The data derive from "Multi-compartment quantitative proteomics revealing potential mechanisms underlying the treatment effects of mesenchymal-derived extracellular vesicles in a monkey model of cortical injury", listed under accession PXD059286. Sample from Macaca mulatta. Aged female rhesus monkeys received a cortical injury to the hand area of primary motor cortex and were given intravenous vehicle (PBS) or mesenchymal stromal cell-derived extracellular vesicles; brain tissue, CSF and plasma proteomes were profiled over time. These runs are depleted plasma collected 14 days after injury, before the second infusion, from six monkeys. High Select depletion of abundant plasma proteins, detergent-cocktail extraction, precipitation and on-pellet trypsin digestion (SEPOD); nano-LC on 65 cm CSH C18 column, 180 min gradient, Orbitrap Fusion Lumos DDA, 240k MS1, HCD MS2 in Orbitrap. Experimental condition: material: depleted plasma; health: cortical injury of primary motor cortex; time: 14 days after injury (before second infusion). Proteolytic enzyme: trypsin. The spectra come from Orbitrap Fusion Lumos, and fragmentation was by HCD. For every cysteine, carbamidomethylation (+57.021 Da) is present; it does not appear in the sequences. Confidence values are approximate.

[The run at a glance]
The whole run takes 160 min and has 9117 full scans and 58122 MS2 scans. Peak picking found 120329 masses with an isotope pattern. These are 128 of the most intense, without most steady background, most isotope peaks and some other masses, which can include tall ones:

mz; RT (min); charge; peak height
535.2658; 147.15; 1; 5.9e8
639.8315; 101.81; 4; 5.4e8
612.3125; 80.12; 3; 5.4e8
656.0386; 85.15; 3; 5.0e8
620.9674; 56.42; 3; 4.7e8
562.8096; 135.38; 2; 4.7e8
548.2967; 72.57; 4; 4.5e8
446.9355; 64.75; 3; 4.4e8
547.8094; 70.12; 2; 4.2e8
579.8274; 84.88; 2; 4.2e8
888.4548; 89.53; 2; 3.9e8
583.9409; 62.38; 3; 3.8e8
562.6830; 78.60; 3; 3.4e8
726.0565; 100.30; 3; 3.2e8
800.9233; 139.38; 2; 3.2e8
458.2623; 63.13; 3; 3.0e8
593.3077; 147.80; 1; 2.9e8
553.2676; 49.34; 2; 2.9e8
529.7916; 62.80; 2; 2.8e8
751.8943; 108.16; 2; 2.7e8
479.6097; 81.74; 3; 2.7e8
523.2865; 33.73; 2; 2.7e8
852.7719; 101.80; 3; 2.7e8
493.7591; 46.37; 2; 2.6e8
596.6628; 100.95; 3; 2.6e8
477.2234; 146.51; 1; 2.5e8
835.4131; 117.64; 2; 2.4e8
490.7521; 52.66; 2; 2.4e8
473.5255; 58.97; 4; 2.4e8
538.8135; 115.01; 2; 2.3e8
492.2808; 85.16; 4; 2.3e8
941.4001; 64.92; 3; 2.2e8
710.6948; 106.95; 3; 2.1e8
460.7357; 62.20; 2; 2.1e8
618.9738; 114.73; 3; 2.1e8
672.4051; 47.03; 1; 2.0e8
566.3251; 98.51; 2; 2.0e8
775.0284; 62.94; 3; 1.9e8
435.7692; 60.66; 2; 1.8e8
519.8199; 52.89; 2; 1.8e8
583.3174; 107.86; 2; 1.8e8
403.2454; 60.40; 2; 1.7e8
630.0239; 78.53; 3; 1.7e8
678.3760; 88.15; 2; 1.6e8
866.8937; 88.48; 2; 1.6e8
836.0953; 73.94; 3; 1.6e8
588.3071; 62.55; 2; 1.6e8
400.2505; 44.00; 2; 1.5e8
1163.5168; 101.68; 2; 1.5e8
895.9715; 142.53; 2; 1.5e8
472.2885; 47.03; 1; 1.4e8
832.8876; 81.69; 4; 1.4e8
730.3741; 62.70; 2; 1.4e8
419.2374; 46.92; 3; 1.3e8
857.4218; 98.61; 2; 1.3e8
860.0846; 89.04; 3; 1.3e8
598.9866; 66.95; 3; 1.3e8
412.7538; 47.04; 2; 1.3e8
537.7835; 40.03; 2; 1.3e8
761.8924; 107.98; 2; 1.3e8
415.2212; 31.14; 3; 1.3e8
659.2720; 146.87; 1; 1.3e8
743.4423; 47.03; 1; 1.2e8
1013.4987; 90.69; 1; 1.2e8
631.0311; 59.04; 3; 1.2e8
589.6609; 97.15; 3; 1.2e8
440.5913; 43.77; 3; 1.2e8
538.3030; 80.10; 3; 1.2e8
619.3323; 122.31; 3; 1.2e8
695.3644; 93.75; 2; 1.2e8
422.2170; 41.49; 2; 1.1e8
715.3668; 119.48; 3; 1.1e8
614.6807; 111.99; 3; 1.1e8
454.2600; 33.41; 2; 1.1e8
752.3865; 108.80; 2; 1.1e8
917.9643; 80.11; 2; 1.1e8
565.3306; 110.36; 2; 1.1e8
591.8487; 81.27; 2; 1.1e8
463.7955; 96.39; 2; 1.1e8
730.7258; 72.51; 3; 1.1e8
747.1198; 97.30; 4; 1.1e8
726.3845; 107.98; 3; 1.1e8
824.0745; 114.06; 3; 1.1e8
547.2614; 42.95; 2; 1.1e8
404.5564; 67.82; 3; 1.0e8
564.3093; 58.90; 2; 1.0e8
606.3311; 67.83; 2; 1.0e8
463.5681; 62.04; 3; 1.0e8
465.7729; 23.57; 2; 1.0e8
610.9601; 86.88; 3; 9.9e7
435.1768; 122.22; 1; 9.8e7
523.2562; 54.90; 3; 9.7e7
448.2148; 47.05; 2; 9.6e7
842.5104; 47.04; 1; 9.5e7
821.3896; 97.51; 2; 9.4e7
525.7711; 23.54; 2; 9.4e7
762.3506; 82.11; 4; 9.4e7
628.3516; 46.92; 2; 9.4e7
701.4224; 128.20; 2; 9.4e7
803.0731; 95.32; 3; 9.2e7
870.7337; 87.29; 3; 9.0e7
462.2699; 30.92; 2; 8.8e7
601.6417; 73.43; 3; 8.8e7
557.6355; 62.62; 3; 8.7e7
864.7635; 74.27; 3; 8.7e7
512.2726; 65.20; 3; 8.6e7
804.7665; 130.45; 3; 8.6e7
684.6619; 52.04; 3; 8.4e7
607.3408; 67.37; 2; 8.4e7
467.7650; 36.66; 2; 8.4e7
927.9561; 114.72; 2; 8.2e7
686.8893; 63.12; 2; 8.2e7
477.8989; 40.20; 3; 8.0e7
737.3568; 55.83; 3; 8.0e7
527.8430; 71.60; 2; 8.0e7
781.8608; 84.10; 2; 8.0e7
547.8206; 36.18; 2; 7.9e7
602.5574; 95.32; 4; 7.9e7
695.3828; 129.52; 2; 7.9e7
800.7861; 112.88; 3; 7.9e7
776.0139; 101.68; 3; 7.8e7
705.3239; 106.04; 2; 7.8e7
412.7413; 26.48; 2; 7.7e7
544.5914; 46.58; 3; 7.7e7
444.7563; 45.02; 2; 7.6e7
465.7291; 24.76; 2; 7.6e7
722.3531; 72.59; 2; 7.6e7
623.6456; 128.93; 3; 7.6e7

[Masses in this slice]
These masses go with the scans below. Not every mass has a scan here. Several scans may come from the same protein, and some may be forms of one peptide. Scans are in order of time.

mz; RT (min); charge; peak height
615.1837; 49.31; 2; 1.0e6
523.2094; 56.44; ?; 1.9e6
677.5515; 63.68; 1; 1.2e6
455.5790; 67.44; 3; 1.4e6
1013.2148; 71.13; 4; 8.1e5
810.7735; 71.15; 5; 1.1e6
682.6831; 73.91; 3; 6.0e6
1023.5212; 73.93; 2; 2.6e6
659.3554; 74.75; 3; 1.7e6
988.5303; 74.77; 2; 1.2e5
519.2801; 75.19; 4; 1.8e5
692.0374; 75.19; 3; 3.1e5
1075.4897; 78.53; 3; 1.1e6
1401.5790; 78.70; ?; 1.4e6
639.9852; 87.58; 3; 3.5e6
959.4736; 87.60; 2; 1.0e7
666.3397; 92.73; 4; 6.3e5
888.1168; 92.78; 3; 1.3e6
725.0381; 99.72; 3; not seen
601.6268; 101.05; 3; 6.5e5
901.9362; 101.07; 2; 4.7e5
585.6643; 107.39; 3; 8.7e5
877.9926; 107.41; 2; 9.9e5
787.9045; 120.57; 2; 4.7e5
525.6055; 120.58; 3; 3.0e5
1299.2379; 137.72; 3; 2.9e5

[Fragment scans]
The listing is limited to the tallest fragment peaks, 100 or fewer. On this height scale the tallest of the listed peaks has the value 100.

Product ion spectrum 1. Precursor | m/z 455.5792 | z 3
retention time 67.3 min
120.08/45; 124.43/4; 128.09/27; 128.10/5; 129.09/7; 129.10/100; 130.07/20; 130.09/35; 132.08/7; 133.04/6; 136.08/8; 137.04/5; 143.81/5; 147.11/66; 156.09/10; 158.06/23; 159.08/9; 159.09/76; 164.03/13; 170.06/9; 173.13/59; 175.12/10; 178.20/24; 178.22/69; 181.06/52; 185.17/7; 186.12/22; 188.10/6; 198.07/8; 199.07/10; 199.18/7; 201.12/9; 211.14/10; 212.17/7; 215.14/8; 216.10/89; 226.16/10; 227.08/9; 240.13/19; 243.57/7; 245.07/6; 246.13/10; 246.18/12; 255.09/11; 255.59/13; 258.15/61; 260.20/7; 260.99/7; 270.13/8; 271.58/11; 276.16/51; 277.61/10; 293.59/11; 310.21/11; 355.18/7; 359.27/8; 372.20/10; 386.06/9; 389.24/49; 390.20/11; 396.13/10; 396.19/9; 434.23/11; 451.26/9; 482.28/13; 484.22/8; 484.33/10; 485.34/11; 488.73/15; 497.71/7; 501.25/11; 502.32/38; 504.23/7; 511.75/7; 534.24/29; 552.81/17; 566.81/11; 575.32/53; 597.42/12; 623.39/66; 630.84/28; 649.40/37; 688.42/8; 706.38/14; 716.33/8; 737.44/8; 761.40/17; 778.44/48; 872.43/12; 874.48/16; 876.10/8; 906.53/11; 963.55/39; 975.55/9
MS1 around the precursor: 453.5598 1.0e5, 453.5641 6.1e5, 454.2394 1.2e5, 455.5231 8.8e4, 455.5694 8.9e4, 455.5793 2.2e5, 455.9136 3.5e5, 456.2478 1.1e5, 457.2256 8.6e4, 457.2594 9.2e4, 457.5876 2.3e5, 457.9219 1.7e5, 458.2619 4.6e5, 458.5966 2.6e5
Proposed peptides:
  SQWGKEFLIEK - 99%
Protein: Complement C2 (C2, F6YJW2)
Explained peaks: F immonium = 120.08 | y1-H2O = 129.10 | y1-NH3 = 130.09 | y1 = 147.11 | W immonium = 159.09 | GK internal = 186.12 | a2 = 188.10 | b2-NH3 = 199.07 | b2 = 216.10 | y2-H2O = 258.15 | y2 = 276.16 | y3 = 389.24 | EFL internal = 390.20 | y8++ = 482.28 | WGKE internal = 501.25 | y4 = 502.32 | y9-NH3++ = 566.81 | y9++ = 575.32 | y10-NH3++ = 630.84 | y5 = 649.40 | b6 = 716.33 | y6-NH3 = 761.40 | y6 = 778.44 | y7 = 906.53 | y8 = 963.55

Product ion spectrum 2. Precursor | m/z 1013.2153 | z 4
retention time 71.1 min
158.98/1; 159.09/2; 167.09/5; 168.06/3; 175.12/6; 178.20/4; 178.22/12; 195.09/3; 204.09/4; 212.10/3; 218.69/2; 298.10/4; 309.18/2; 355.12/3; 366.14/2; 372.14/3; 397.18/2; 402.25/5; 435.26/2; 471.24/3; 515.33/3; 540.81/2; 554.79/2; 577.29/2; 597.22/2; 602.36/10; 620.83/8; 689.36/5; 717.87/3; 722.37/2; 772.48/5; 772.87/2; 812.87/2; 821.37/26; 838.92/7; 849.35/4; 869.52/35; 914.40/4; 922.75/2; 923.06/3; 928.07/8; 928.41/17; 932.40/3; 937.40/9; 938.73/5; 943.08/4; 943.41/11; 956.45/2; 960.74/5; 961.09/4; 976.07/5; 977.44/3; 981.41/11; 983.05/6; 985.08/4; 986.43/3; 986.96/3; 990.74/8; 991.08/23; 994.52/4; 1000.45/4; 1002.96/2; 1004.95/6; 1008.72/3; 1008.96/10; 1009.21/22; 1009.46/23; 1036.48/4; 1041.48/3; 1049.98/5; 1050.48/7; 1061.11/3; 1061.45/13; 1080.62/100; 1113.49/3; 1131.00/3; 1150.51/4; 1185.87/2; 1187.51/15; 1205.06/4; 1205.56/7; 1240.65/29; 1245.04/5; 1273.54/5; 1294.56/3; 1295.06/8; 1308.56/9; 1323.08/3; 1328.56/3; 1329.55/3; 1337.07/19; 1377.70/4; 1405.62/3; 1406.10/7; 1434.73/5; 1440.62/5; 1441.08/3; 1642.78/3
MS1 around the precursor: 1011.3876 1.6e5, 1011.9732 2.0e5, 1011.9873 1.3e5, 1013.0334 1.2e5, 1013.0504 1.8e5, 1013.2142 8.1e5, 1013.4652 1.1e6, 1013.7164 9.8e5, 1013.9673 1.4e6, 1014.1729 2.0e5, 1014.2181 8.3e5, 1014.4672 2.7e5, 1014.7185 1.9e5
Proposed peptides:
  GSPVRQCRPNGMWDGETAVCDNGAGHCPNPGISLGAVR - 90%
Protein: a variant or close relative of Complement C2 (C2, F6YJW2)
Explained peaks: W immonium = 159.09 | GH-CO internal = 167.09 | y1 = 175.12 | GH internal = 195.09 | PN internal = 212.10 | HC internal = 298.10 | GHC internal = 355.12 | CPN internal = 372.14 | y4 = 402.25 | y9++ = 435.26 | b8++ = 471.24 | y5 = 515.33 | y11++ = 540.81 | y6 = 602.36 | y12++ = 620.83 | y13++ = 689.36 | y14++ = 717.87 | y8 = 772.48 | b14-NH3++ = 812.87 | b14++ = 821.37 | y17++ = 838.92 | y9 = 869.52 | b16++ = 914.40 | b26+++ = 937.40 | b27+++ = 990.74 | b27+++ M+1 = 991.08 | b18++ = 1000.45 | precursor-H2O++++ = 1008.72 | precursor-NH3++++ = 1008.96 | precursor-NH3++++ M+1 = 1009.21 | precursor-NH3++++ M+2 = 1009.46 | b19-NH3++ = 1041.48 | b19++ = 1049.98 | b19++ M+1 = 1050.48 | b29+++ = 1061.11 | y11 = 1080.62 | b21++ = 1187.51 | y24++ = 1205.06 | y24++ M+1 = 1205.56 | y12 = 1240.65 | b24++ = 1308.56 | b25-NH3++ = 1328.56 | b25++ = 1337.07 | y13 = 1377.70 | b26++ = 1405.62 | y14 = 1434.73 | y28-H2O++ = 1440.62

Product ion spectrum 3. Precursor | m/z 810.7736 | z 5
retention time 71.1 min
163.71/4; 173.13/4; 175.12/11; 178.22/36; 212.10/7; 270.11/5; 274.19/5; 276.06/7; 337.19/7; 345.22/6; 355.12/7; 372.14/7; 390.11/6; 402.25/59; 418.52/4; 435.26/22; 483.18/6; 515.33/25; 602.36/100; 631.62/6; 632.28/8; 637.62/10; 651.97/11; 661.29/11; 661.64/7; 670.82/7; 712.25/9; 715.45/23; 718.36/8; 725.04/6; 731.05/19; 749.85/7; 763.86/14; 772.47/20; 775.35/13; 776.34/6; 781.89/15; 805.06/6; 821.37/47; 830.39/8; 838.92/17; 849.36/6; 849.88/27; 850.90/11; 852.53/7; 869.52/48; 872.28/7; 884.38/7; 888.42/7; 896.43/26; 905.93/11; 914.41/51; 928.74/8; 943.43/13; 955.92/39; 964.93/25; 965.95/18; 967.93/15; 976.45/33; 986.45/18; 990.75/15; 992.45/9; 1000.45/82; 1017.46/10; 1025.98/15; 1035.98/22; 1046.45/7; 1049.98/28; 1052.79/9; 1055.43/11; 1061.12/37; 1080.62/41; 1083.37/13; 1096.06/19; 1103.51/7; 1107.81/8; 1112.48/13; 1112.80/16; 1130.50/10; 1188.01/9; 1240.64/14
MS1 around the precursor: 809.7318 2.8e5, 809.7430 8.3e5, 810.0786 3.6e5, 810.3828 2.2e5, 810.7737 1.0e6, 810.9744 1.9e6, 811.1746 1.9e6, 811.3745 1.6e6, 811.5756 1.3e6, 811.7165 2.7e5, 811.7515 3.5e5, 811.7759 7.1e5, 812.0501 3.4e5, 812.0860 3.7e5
The same neutral mass as scan 2, at another charge and at about the same time. The peaks in common include scan 2's y5, y6, y8, y9, y9++, y11, y12 and y17++.
Proposed peptides:
  GSPVRQCRPNGMWDGETAVCDNGAGHCPNPGISLGAVR - 99%
Protein: a variant or close relative of Complement C2 (C2, F6YJW2)
Explained peaks: y1 = 175.12 | PN internal = 212.10 | y2 = 274.19 | CD internal = 276.06 | y3 = 345.22 | GHC internal = 355.12 | CPN internal = 372.14 | CDN internal = 390.11 | y4 = 402.25 | y9++ = 435.26 | y5 = 515.33 | y6 = 602.36 | b12++ = 670.82 | y7 = 715.45 | b13++ = 763.86 | y8 = 772.47 | y16++ = 781.89 | b14++ = 821.37 | y17++ = 838.92 | b15++ = 849.88 | y9 = 869.52 | y18++ = 896.43 | b16++ = 914.41 | b17-H2O++ = 955.92 | b17++ = 964.93 | y19-NH3++ = 967.93 | y19++ = 976.45 | b27+++ = 990.75 | b18++ = 1000.45 | y20-NH3++ = 1017.46 | y20++ = 1025.98 | b19++ = 1049.98 | b29+++ = 1061.12 | y11 = 1080.62 | y22-NH3++ = 1103.51 | b31+++ = 1112.48 | y12 = 1240.64

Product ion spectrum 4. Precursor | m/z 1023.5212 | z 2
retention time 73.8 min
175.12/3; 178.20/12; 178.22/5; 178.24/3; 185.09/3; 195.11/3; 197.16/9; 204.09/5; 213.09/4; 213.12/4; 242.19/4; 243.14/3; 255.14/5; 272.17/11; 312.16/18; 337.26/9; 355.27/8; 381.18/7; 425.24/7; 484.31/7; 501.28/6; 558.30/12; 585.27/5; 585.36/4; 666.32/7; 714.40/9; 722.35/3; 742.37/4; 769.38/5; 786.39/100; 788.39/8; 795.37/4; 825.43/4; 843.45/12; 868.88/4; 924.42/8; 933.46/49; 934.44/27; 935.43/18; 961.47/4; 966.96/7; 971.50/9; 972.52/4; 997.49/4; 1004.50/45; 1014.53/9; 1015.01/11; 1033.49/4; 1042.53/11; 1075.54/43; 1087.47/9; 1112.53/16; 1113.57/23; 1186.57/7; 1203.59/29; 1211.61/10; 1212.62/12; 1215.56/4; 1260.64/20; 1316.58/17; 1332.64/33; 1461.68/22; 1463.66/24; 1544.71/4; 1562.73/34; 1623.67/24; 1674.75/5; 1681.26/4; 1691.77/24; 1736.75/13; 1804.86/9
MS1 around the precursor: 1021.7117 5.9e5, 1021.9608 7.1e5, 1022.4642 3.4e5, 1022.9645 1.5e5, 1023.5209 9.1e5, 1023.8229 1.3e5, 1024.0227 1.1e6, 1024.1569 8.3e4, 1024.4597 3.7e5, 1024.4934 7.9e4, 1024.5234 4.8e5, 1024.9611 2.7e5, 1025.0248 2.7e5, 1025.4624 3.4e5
Proposed peptides:
  KLLETEEQAAFPMGGATPR - 99%
Protein: Amine oxidase (AOC3, A0A1D5RHN2)
Explained peaks: y1 = 175.12 | b2 = 242.19 | LE internal = 243.14 | y2-NH3 = 255.14 | y2 = 272.17 | b3-H2O = 337.26 | b3 = 355.27 | b4 = 484.31 | y5 = 501.28 | y6 = 558.30 | b5 = 585.36 | b6 = 714.40 | y8 = 786.39 | b7-H2O = 825.43 | b7 = 843.45 | y9 = 933.46 | b8 = 971.50 | y10 = 1004.50 | precursor-NH3++ = 1015.01 | b9 = 1042.53 | y11 = 1075.54 | y12-NH3 = 1186.57 | y12 = 1203.59 | b11 = 1260.64 | y13 = 1332.64 | y14 = 1461.68 | y15-H2O = 1544.71 | y15 = 1562.73 | y16-NH3 = 1674.75 | y16 = 1691.77 | y17 = 1804.86

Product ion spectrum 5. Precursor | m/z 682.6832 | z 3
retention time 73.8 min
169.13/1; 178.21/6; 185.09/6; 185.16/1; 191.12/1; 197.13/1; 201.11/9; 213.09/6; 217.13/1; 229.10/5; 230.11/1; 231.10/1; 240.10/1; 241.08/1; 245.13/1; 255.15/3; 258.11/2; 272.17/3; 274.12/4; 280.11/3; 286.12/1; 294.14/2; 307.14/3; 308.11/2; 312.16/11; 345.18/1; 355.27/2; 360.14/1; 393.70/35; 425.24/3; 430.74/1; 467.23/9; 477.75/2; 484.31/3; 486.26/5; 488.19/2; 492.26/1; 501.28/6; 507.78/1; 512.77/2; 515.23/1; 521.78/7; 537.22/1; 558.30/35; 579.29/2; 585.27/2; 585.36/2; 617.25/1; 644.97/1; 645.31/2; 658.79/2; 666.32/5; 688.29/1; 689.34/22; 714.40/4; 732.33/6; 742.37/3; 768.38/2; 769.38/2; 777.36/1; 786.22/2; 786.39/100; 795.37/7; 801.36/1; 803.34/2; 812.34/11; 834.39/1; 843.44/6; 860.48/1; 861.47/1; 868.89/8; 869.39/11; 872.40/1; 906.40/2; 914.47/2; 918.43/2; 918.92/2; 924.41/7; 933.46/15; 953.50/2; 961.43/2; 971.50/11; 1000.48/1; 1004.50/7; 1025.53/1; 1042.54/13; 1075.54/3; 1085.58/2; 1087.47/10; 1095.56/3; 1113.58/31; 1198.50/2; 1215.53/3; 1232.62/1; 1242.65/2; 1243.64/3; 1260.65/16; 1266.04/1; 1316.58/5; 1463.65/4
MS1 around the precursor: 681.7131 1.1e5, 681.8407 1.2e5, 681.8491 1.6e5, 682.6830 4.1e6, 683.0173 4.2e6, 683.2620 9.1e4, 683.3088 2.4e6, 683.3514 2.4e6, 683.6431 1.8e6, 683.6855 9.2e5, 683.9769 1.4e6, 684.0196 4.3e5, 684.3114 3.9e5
The same neutral mass as scan 4, at another charge and at about the same time. The peaks in common include that scan's b11, y2, y5, y6, y8, y9, y10 and y11.
Proposed peptides:
  KLLETEEQAAFPMGGATPR - 99%
Protein: Amine oxidase (AOC3, A0A1D5RHN2)
Explained peaks: b3-H2O++ = 169.13 | PM-CO internal = 201.11 | ET-H2O internal = 213.09 | FP-CO internal = 217.13 | PM internal = 229.10 | GAT internal = 230.11 | ET internal = 231.10 | EQ-H2O internal = 240.10 | FP internal = 245.13 | y2-NH3 = 255.15 | EQ internal = 258.11 | y2 = 272.17 | PMG internal = 286.12 | y7++ = 345.18 | b3 = 355.27 | ETE internal = 360.14 | y8++ = 393.70 | y9++ = 467.23 | b4 = 484.31 | b8++ = 486.26 | y5 = 501.28 | b9-H2O++ = 512.77 | PMGGAT internal = 515.23 | b9++ = 521.78 | y6 = 558.30 | b5 = 585.36 | y7 = 689.34 | b6 = 714.40 | y8-H2O = 768.38 | y8 = 786.39 | b7 = 843.44 | y9 = 933.46 | b8-H2O = 953.50 | b8 = 971.50 | y10 = 1004.50 | b9 = 1042.54 | y11 = 1075.54 | b10-H2O = 1095.56 | b10 = 1113.58 | b11-H2O = 1242.65 | b11-H2O M+1 = 1243.64 | b11 = 1260.65

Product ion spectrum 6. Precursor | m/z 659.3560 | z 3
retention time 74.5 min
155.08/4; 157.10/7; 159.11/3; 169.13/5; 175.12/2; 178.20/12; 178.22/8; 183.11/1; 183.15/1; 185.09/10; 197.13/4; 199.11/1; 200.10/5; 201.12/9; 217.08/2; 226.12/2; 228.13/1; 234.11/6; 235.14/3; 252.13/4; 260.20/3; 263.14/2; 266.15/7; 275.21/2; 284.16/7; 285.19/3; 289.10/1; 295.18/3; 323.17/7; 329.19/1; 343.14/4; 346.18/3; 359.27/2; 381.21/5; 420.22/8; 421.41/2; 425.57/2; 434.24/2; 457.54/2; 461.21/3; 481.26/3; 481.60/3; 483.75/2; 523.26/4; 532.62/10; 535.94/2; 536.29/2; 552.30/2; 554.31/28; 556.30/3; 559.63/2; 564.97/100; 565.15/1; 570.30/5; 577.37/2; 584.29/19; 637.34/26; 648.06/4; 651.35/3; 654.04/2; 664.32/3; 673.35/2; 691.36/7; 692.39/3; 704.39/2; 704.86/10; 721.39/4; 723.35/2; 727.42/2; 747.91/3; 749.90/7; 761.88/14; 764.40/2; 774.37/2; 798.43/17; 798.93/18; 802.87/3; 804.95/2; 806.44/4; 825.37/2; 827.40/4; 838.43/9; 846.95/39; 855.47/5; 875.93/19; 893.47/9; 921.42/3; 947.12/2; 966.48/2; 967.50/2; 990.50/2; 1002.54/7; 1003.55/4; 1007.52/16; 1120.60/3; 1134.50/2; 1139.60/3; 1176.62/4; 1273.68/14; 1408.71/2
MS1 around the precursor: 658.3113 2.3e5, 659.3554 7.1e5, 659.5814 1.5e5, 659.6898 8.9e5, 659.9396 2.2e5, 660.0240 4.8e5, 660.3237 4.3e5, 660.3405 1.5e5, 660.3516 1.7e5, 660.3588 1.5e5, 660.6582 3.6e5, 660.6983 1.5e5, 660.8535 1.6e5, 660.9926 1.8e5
Proposed peptides:
  SPVPPGPAPPLQFHPQGPR - 99%
Protein: Amine oxidase (AOC3, A0A1D5RHN2)
Explained peaks: a2 = 157.10 | y1 = 175.12 | b2 = 185.09 | GPA internal = 226.12 | PPG internal = 252.13 | b3-H2O = 266.15 | b3 = 284.16 | PGPA internal = 323.17 | y3 = 329.19 | y6++ = 346.18 | b4 = 381.21 | PPGPA internal = 420.22 | y8++ = 483.75 | y5 = 554.31 | y16+++ = 564.97 | y11++ = 637.34 | y6 = 691.36 | y13++ = 721.39 | y14++ = 749.90 | y15++ = 798.43 | y15++ M+1 = 798.93 | y7 = 838.43 | y16++ = 846.95 | y10 = 1176.62 | y11 = 1273.68

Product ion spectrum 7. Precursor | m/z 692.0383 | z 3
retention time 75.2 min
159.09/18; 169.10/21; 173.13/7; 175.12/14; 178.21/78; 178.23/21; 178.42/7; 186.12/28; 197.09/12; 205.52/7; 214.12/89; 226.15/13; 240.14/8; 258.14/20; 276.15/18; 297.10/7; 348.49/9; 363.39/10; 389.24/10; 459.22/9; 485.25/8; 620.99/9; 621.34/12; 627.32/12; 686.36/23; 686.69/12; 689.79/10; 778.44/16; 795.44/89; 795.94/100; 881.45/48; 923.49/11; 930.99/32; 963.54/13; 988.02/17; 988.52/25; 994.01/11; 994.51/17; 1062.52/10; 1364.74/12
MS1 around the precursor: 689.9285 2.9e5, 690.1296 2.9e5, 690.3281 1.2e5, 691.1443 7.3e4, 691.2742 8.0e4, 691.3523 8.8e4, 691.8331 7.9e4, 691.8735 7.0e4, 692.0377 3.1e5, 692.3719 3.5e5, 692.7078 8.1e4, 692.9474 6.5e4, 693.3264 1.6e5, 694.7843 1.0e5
Compared with scan 1, this peptide measures about 709.38 Da heavier. Recurring here: that scan's y2, y3, y6 and y8.
Proposed peptides:
  VNVGDPKSQWGKEFLIEK - 99%
Protein: Complement C2 (C2, F6YJW2)
Explained peaks: W immonium = 159.09 | a2 = 186.12 | b2-NH3 = 197.09 | b2 = 214.12 | PK internal = 226.15 | y2-H2O = 258.14 | y2 = 276.15 | y3 = 389.24 | PKSQW internal = 627.32 | precursor-NH3+++ = 686.36 | y6 = 778.44 | y13++ = 795.44 | y13++ M+1 = 795.94 | y15++ = 881.45 | y16++ = 930.99 | y8 = 963.54 | y17++ = 988.02 | y17++ M+1 = 988.52 | y11 = 1364.74

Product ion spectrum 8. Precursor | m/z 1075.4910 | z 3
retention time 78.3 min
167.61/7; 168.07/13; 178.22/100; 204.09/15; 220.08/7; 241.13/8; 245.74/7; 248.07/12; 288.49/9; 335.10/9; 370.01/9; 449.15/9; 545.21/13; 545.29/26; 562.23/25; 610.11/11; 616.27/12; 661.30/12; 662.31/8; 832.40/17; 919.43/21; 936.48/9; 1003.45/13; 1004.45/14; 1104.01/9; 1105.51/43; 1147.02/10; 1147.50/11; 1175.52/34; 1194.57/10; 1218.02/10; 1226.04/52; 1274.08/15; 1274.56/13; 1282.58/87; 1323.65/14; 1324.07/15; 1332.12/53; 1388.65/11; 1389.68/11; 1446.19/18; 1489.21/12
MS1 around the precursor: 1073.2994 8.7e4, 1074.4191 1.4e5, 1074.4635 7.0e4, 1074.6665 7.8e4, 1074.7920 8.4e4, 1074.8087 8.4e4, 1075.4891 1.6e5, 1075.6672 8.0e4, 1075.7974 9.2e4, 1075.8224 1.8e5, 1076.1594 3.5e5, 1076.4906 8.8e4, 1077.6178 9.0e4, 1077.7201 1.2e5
Proposed peptides:
  CSSNLVLTGSAERECQGNGVWSGTEPICR - 90%
Protein: Complement C2 (C2, F6YJW2)
Explained peaks: a2 = 220.08 | b2 = 248.07 | b3 = 335.10 | b4 = 449.15 | b5-NH3 = 545.21 | y4 = 545.29 | b5 = 562.23 | b6 = 661.30 | y7 = 832.40 | y8 = 919.43 | y17++ = 1003.45 | y9 = 1105.51 | y20++ = 1147.02 | y21++ = 1175.52 | y22++ = 1226.04 | y23-NH3++ = 1274.08 | y23++ = 1282.58 | y24++ = 1332.12 | y25++ = 1388.65 | y27++ = 1489.21

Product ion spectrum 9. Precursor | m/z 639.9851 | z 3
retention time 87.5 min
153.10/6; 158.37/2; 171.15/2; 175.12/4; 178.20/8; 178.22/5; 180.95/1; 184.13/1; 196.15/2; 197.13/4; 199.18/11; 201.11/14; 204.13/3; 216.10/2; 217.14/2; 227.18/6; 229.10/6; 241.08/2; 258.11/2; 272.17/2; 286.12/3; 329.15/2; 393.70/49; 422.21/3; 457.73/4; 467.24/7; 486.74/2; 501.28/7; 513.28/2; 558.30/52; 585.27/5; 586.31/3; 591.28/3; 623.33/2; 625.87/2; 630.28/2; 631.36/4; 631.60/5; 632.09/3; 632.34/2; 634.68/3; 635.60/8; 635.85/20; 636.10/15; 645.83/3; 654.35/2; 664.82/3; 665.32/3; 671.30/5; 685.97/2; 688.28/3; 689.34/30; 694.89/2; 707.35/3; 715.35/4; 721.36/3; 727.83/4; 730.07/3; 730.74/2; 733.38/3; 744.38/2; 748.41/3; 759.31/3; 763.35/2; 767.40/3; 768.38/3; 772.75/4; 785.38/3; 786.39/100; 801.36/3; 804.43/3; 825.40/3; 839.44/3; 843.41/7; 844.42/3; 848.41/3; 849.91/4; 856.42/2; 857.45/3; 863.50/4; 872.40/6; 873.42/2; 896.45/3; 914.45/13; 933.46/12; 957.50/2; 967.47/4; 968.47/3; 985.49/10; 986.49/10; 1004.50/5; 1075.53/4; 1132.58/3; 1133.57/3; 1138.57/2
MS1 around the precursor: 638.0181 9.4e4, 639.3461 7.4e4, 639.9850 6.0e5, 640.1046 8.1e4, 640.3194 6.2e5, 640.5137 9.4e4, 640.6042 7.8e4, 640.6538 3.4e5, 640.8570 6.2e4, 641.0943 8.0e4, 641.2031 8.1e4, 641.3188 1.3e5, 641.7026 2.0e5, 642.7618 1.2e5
Relative to scan 5, this peptide measures about 128.09 Da lighter. Shared peaks include that scan's y6, y7, y8, y8++, y9, y9++, y10 and y11. Shifted by that mass: that scan's b3 to 227.18 (b2 here), b6 to 586.31 (b5 here), b7 to 715.35 (b6 here), b8 to 843.41 (b7 here), b9 to 914.45 (b8 here).
Proposed peptides:
  LLETEEQAAFPMGGATPR - 99%
Protein: Amine oxidase (AOC3, A0A1D5RHN2)
Explained peaks: y1 = 175.12 | a2 = 199.18 | PM-CO internal = 201.11 | b2 = 227.18 | PM internal = 229.10 | y2 = 272.17 | PMG internal = 286.12 | EQA internal = 329.15 | y8++ = 393.70 | y9++ = 467.24 | y5 = 501.28 | y6 = 558.30 | b5 = 586.31 | y7 = 689.34 | b6 = 715.35 | y8-H2O = 768.38 | y8 = 786.39 | b7-H2O = 825.40 | b7 = 843.41 | b8-H2O = 896.45 | b8 = 914.45 | y9 = 933.46 | b9-H2O = 967.47 | b9-NH3 = 968.47 | b9 = 985.49 | y10-H2O = 986.49 | y10 = 1004.50 | y11 = 1075.53

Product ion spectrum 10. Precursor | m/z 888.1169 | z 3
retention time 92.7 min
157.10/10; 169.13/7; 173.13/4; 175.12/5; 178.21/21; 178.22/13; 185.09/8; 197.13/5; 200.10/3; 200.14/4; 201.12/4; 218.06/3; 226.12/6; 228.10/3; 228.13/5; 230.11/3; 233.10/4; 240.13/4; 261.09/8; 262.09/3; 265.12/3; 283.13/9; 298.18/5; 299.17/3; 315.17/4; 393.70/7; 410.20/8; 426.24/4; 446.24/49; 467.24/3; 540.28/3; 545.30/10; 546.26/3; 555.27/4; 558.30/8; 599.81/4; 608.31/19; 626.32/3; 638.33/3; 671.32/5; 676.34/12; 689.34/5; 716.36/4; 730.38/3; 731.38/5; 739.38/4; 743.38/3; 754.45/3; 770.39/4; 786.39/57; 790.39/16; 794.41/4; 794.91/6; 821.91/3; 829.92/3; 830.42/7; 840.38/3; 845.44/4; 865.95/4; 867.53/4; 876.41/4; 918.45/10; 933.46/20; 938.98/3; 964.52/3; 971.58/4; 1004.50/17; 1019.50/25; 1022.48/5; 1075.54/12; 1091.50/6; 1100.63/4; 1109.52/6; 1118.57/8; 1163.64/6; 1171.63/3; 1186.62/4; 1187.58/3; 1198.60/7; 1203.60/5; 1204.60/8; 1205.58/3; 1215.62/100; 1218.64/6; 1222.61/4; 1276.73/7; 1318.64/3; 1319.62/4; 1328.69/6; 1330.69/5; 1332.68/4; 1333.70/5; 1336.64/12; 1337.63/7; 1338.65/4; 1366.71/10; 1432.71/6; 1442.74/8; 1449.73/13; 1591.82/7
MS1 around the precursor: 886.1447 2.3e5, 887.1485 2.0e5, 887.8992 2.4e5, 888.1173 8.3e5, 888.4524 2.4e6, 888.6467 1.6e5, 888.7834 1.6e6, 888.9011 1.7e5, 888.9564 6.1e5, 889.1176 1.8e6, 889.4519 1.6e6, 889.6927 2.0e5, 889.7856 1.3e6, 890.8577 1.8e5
Against scan 4, the neutral mass is about 616.30 Da heavier. Recurring here: scan 4's y1, y6, y8, y9, y10, y11 and y12. Shifted by that mass: scan 4's b3 to 971.58 (b8 here).
Proposed peptides:
  MEVTRKLLETEEQAAFPMGGATPR - 99%
Protein: Amine oxidase (AOC3, A0A1D5RHN2)
Explained peaks: y1 = 175.12 | GAT internal = 230.11 | a2 = 233.10 | b2 = 261.09 | y8++ = 393.70 | y9++ = 467.24 | y6 = 558.30 | y7 = 689.34 | b12++ = 730.38 | y8 = 786.39 | b13++ = 794.41 | b13++ M+1 = 794.91 | b14++ = 829.92 | y9 = 933.46 | b16++ = 938.98 | b8 = 971.58 | y10 = 1004.50 | y11 = 1075.54 | b22-NH3++ = 1187.58 | y12 = 1203.60
Likely co-fragmented peptide: SPPQPQKVTSLLGCTY (2+), giving b2 = 185.09 | y2 = 283.13 | b4 = 410.20 | b12 = 1276.73 | y12 = 1366.71 | y14 = 1591.82

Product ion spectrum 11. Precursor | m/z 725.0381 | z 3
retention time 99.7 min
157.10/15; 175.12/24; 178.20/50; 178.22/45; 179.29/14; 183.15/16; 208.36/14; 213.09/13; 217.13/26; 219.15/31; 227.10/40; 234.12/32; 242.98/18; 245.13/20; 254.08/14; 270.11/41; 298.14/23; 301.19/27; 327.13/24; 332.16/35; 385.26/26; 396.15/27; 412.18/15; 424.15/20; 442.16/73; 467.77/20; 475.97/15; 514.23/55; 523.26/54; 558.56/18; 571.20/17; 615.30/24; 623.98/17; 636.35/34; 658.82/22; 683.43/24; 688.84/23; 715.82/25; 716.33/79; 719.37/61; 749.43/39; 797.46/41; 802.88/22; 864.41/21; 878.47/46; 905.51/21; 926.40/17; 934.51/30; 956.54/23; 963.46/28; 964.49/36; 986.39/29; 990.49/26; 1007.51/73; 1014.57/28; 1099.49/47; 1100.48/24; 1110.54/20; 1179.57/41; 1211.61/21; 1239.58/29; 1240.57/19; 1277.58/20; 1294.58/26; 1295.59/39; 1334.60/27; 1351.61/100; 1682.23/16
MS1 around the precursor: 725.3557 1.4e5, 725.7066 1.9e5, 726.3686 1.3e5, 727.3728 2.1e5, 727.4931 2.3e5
Proposed peptides:
  TIRDAFCVFEHNQGLPLR - 90%
Protein: Amine oxidase (AOC3, A0A1D5RHN2)
Explained peaks: y1 = 175.12 | y3 = 385.26 | y8++ = 467.77 | y6 = 683.43 | b11++ = 688.84 | precursor-NH3+++ = 719.37 | y7 = 797.46 | b7 = 864.41 | y8 = 934.51 | b8 = 963.46 | b9 = 1110.54 | b10 = 1239.58

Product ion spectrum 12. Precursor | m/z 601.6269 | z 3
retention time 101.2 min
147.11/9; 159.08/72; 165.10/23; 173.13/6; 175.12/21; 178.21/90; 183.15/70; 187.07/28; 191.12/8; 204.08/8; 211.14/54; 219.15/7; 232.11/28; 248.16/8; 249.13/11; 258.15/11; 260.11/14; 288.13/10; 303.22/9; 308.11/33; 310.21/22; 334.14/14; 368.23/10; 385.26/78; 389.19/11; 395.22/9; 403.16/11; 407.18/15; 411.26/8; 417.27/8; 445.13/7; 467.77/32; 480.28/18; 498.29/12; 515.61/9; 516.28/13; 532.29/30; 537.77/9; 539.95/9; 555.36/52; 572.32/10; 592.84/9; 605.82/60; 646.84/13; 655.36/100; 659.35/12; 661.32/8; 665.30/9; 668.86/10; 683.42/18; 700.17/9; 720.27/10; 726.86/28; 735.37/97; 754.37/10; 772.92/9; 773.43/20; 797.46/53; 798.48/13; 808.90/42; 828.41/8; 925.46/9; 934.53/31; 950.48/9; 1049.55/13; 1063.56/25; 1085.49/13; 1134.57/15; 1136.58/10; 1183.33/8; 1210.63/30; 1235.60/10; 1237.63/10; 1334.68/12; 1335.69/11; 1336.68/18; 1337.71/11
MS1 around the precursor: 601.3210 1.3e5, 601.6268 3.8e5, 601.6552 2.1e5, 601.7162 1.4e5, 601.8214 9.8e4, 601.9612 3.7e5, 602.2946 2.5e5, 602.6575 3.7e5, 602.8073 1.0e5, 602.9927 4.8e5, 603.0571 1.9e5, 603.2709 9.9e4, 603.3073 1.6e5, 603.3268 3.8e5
Compared with scan 11, the neutral mass is about 370.23 Da lighter. The peaks in common include scan 11's y1, y3, y6, y7, y8 and y8++.
Proposed peptides:
  DAFCVFEHNQGLPLR - 99%
Protein: Amine oxidase (AOC3, A0A1D5RHN2)
Explained peaks: a2 = 159.08 | y1 = 175.12 | LP-CO internal = 183.15 | b2 = 187.07 | LP internal = 211.14 | CV-CO internal = 232.11 | CV internal = 260.11 | FC internal = 308.11 | b3 = 334.14 | y3-NH3 = 368.23 | y3 = 385.26 | FCV internal = 407.18 | y8++ = 467.77 | y9++ = 532.29 | y5 = 555.36 | y10++ = 605.82 | y11-NH3++ = 646.84 | y11++ = 655.36 | y6 = 683.42 | y12-NH3++ = 726.86 | y12++ = 735.37 | y7 = 797.46 | y13++ = 808.90 | y8 = 934.53 | y9 = 1063.56 | y10 = 1210.63

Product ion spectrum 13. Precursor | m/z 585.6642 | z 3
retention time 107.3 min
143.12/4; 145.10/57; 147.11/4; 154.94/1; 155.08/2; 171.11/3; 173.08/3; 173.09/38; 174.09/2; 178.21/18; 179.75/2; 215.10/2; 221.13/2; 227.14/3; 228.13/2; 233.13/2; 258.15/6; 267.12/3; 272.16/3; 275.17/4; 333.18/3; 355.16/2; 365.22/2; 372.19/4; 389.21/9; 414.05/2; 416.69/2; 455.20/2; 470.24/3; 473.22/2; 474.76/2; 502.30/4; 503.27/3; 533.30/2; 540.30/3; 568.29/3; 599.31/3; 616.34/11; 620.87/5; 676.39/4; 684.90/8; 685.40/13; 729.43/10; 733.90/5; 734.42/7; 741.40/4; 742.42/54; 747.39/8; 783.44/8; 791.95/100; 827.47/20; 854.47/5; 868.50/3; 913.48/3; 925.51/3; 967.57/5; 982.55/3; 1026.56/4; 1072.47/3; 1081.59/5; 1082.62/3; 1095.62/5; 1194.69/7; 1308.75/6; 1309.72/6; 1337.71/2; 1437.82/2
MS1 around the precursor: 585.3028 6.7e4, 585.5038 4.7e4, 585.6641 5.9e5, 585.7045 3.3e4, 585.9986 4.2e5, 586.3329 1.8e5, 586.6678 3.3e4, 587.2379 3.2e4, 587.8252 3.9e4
Proposed peptides:
  TAVDQIREILNINQK - 99%
Protein: Complement C2 (C2, F6YJW2)
Explained peaks: AV-CO internal = 143.12 | a2 = 145.10 | y1 = 147.11 | b2-H2O = 155.08 | AV internal = 171.11 | b2 = 173.09 | VD internal = 215.10 | LN internal = 228.13 | y2-NH3 = 258.15 | b3 = 272.16 | y2 = 275.17 | y6++ = 365.22 | y3-NH3 = 372.19 | y3 = 389.21 | NINQ internal = 470.24 | y4 = 502.30 | y5-NH3 = 599.31 | y5 = 616.34 | y10++ = 620.87 | y11-NH3++ = 676.39 | y11++ = 684.90 | y11++ M+1 = 685.40 | y6 = 729.43 | y12-NH3++ = 733.90 | y12++ = 742.42 | y13-NH3++ = 783.44 | y13++ = 791.95 | y14++ = 827.47 | b8 = 913.48 | b9 = 1026.56

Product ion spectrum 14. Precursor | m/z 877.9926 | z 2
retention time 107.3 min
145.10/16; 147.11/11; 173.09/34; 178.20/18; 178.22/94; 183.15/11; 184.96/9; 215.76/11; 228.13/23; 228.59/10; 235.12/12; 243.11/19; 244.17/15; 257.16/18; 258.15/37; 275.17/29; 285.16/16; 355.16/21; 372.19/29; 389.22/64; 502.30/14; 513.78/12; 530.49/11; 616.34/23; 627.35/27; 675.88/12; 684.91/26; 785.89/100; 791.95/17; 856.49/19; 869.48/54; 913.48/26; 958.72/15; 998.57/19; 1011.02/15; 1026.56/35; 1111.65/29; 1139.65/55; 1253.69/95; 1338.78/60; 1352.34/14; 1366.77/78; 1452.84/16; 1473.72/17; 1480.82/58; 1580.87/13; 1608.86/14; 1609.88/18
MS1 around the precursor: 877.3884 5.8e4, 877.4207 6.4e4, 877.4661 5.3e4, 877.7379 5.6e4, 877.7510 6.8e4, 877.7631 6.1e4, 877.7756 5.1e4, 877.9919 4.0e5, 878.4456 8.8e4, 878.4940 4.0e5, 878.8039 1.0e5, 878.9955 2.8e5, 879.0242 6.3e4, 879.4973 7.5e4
Same neutral mass as scan 13, at another charge and at about the same time. The peaks in common include that scan's b9, y1, y2, y3, y4, y5, y11++ and y13++.
Proposed peptides:
  TAVDQIREILNINQK - 99%
Protein: Complement C2 (C2, F6YJW2)
Explained peaks: a2 = 145.10 | y1 = 147.11 | b2 = 173.09 | LN internal = 228.13 | NQ internal = 243.11 | a3 = 244.17 | y2-H2O = 257.16 | y2-NH3 = 258.15 | y2 = 275.17 | y3-NH3 = 372.19 | y3 = 389.22 | y4 = 502.30 | b9++ = 513.78 | y5 = 616.34 | b11++ = 627.35 | y11++ = 684.91 | y13++ = 791.95 | precursor-NH3++ = 869.48 | b8 = 913.48 | a9 = 998.57 | b9 = 1026.56 | a10 = 1111.65 | b10 = 1139.65 | b11 = 1253.69 | a12 = 1338.78 | b12 = 1366.77 | b13 = 1480.82 | b14 = 1608.86 | b14 M+1 = 1609.88

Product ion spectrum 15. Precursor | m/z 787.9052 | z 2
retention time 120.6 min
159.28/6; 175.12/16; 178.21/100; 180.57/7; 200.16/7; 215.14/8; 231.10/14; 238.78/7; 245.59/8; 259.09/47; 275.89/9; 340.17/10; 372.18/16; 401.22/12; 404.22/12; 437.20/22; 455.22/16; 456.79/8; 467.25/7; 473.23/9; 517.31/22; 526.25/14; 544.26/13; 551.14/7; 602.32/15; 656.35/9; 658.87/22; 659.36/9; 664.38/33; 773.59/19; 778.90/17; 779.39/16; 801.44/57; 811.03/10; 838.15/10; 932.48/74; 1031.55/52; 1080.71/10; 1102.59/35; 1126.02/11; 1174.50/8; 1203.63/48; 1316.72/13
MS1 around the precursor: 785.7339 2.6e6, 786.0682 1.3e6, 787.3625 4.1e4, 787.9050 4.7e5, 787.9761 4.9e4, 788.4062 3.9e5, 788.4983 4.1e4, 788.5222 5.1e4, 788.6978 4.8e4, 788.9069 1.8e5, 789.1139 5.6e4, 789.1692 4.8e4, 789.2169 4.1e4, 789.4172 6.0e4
Proposed peptides:
  EELTAVMHFLTQR - 99%
Protein: Amine oxidase (AOC3, A0A1D5RHN2)
Explained peaks: y1 = 175.12 | LT internal = 215.14 | a2 = 231.10 | b2 = 259.09 | b3 = 372.18 | y6++ = 401.22 | y3 = 404.22 | b4-H2O = 455.22 | b4 = 473.23 | y4 = 517.31 | b5-H2O = 526.25 | b5 = 544.26 | y10++ = 602.32 | y11++ = 658.87 | y5 = 664.38 | precursor-H2O++ = 778.90 | precursor-NH3++ = 779.39 | y6 = 801.44 | y7 = 932.48 | y8 = 1031.55 | y9 = 1102.59 | y10 = 1203.63 | y11 = 1316.72

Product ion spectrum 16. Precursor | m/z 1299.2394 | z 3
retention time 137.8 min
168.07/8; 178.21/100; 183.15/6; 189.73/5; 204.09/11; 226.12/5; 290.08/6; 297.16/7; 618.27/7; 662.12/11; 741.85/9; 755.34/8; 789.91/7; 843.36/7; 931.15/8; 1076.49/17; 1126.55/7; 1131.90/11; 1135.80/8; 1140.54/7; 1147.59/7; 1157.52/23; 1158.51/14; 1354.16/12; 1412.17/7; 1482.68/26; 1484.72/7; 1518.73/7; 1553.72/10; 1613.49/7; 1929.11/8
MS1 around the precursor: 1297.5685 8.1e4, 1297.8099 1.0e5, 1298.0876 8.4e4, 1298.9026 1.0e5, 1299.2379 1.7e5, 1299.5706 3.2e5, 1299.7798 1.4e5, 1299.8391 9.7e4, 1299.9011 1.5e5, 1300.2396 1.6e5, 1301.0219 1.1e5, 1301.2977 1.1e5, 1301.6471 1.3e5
Proposed peptides:
  GDQDAEACEVNPLACLPQAAACAPDLPAFSHGGFSHN isolated at M+1 - 60%
Protein: a variant or close relative of Amine oxidase (AOC3, A0A1D5RHN2), if the peptide is right
Explained peaks: PQA internal = 297.16 | y6 = 618.27 | y14++ = 741.85 | y7 = 755.34 | y21++ = 1076.49 | y11 = 1157.52 | y14 = 1482.68 | y15 = 1553.72

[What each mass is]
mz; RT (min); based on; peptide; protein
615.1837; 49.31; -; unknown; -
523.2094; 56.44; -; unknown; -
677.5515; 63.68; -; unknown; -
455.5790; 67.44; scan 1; SQWGKEFLIEK; Complement C2 (F6YJW2)
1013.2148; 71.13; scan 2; GSPVRQCRPNGMWDGETAVCDNGAGHCPNPGISLGAVR; a variant or close relative of Complement C2 (F6YJW2)
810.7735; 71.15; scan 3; GSPVRQCRPNGMWDGETAVCDNGAGHCPNPGISLGAVR; a variant or close relative of Complement C2 (F6YJW2)
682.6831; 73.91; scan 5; KLLETEEQAAFPMGGATPR; AOC3
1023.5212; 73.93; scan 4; KLLETEEQAAFPMGGATPR; AOC3
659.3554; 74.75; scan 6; SPVPPGPAPPLQFHPQGPR; AOC3
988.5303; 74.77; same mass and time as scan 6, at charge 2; SPVPPGPAPPLQFHPQGPR; AOC3
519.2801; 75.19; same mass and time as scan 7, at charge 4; VNVGDPKSQWGKEFLIEK; Complement C2 (F6YJW2)
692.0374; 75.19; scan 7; VNVGDPKSQWGKEFLIEK; Complement C2 (F6YJW2)
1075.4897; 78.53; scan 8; CSSNLVLTGSAERECQGNGVWSGTEPICR; Complement C2 (F6YJW2)
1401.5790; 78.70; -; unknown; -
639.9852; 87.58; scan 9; LLETEEQAAFPMGGATPR; AOC3
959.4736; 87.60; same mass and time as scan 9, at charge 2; LLETEEQAAFPMGGATPR; AOC3
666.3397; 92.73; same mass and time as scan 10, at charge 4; MEVTRKLLETEEQAAFPMGGATPR; AOC3
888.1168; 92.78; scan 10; MEVTRKLLETEEQAAFPMGGATPR; AOC3
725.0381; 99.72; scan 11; TIRDAFCVFEHNQGLPLR; AOC3
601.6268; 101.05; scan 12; DAFCVFEHNQGLPLR; AOC3
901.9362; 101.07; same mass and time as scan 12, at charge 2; DAFCVFEHNQGLPLR; AOC3
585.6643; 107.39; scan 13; TAVDQIREILNINQK; Complement C2 (F6YJW2)
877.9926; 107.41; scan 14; TAVDQIREILNINQK; Complement C2 (F6YJW2)
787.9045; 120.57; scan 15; EELTAVMHFLTQR; AOC3
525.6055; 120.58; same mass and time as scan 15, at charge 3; EELTAVMHFLTQR; AOC3
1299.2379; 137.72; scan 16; GDQDAEACEVNPLACLPQAAACAPDLPAFSHGGFSHN isolated at M+1 (uncertain); a variant or close relative of AOC3, if the peptide is right

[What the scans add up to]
- Scans 1, 2, 3, 7, 8, 13 and 14: 5 peptides of Complement C2 (C2, F6YJW2) or of its close relatives.
- Scans 4, 5, 6, 9, 10, 11, 12 and 15: 7 peptides of Amine oxidase (AOC3, A0A1D5RHN2). These scans cover residues 76-88, 314-332, 434-451 and 572-595 of its 773 residues. Scan 16 may belong here too.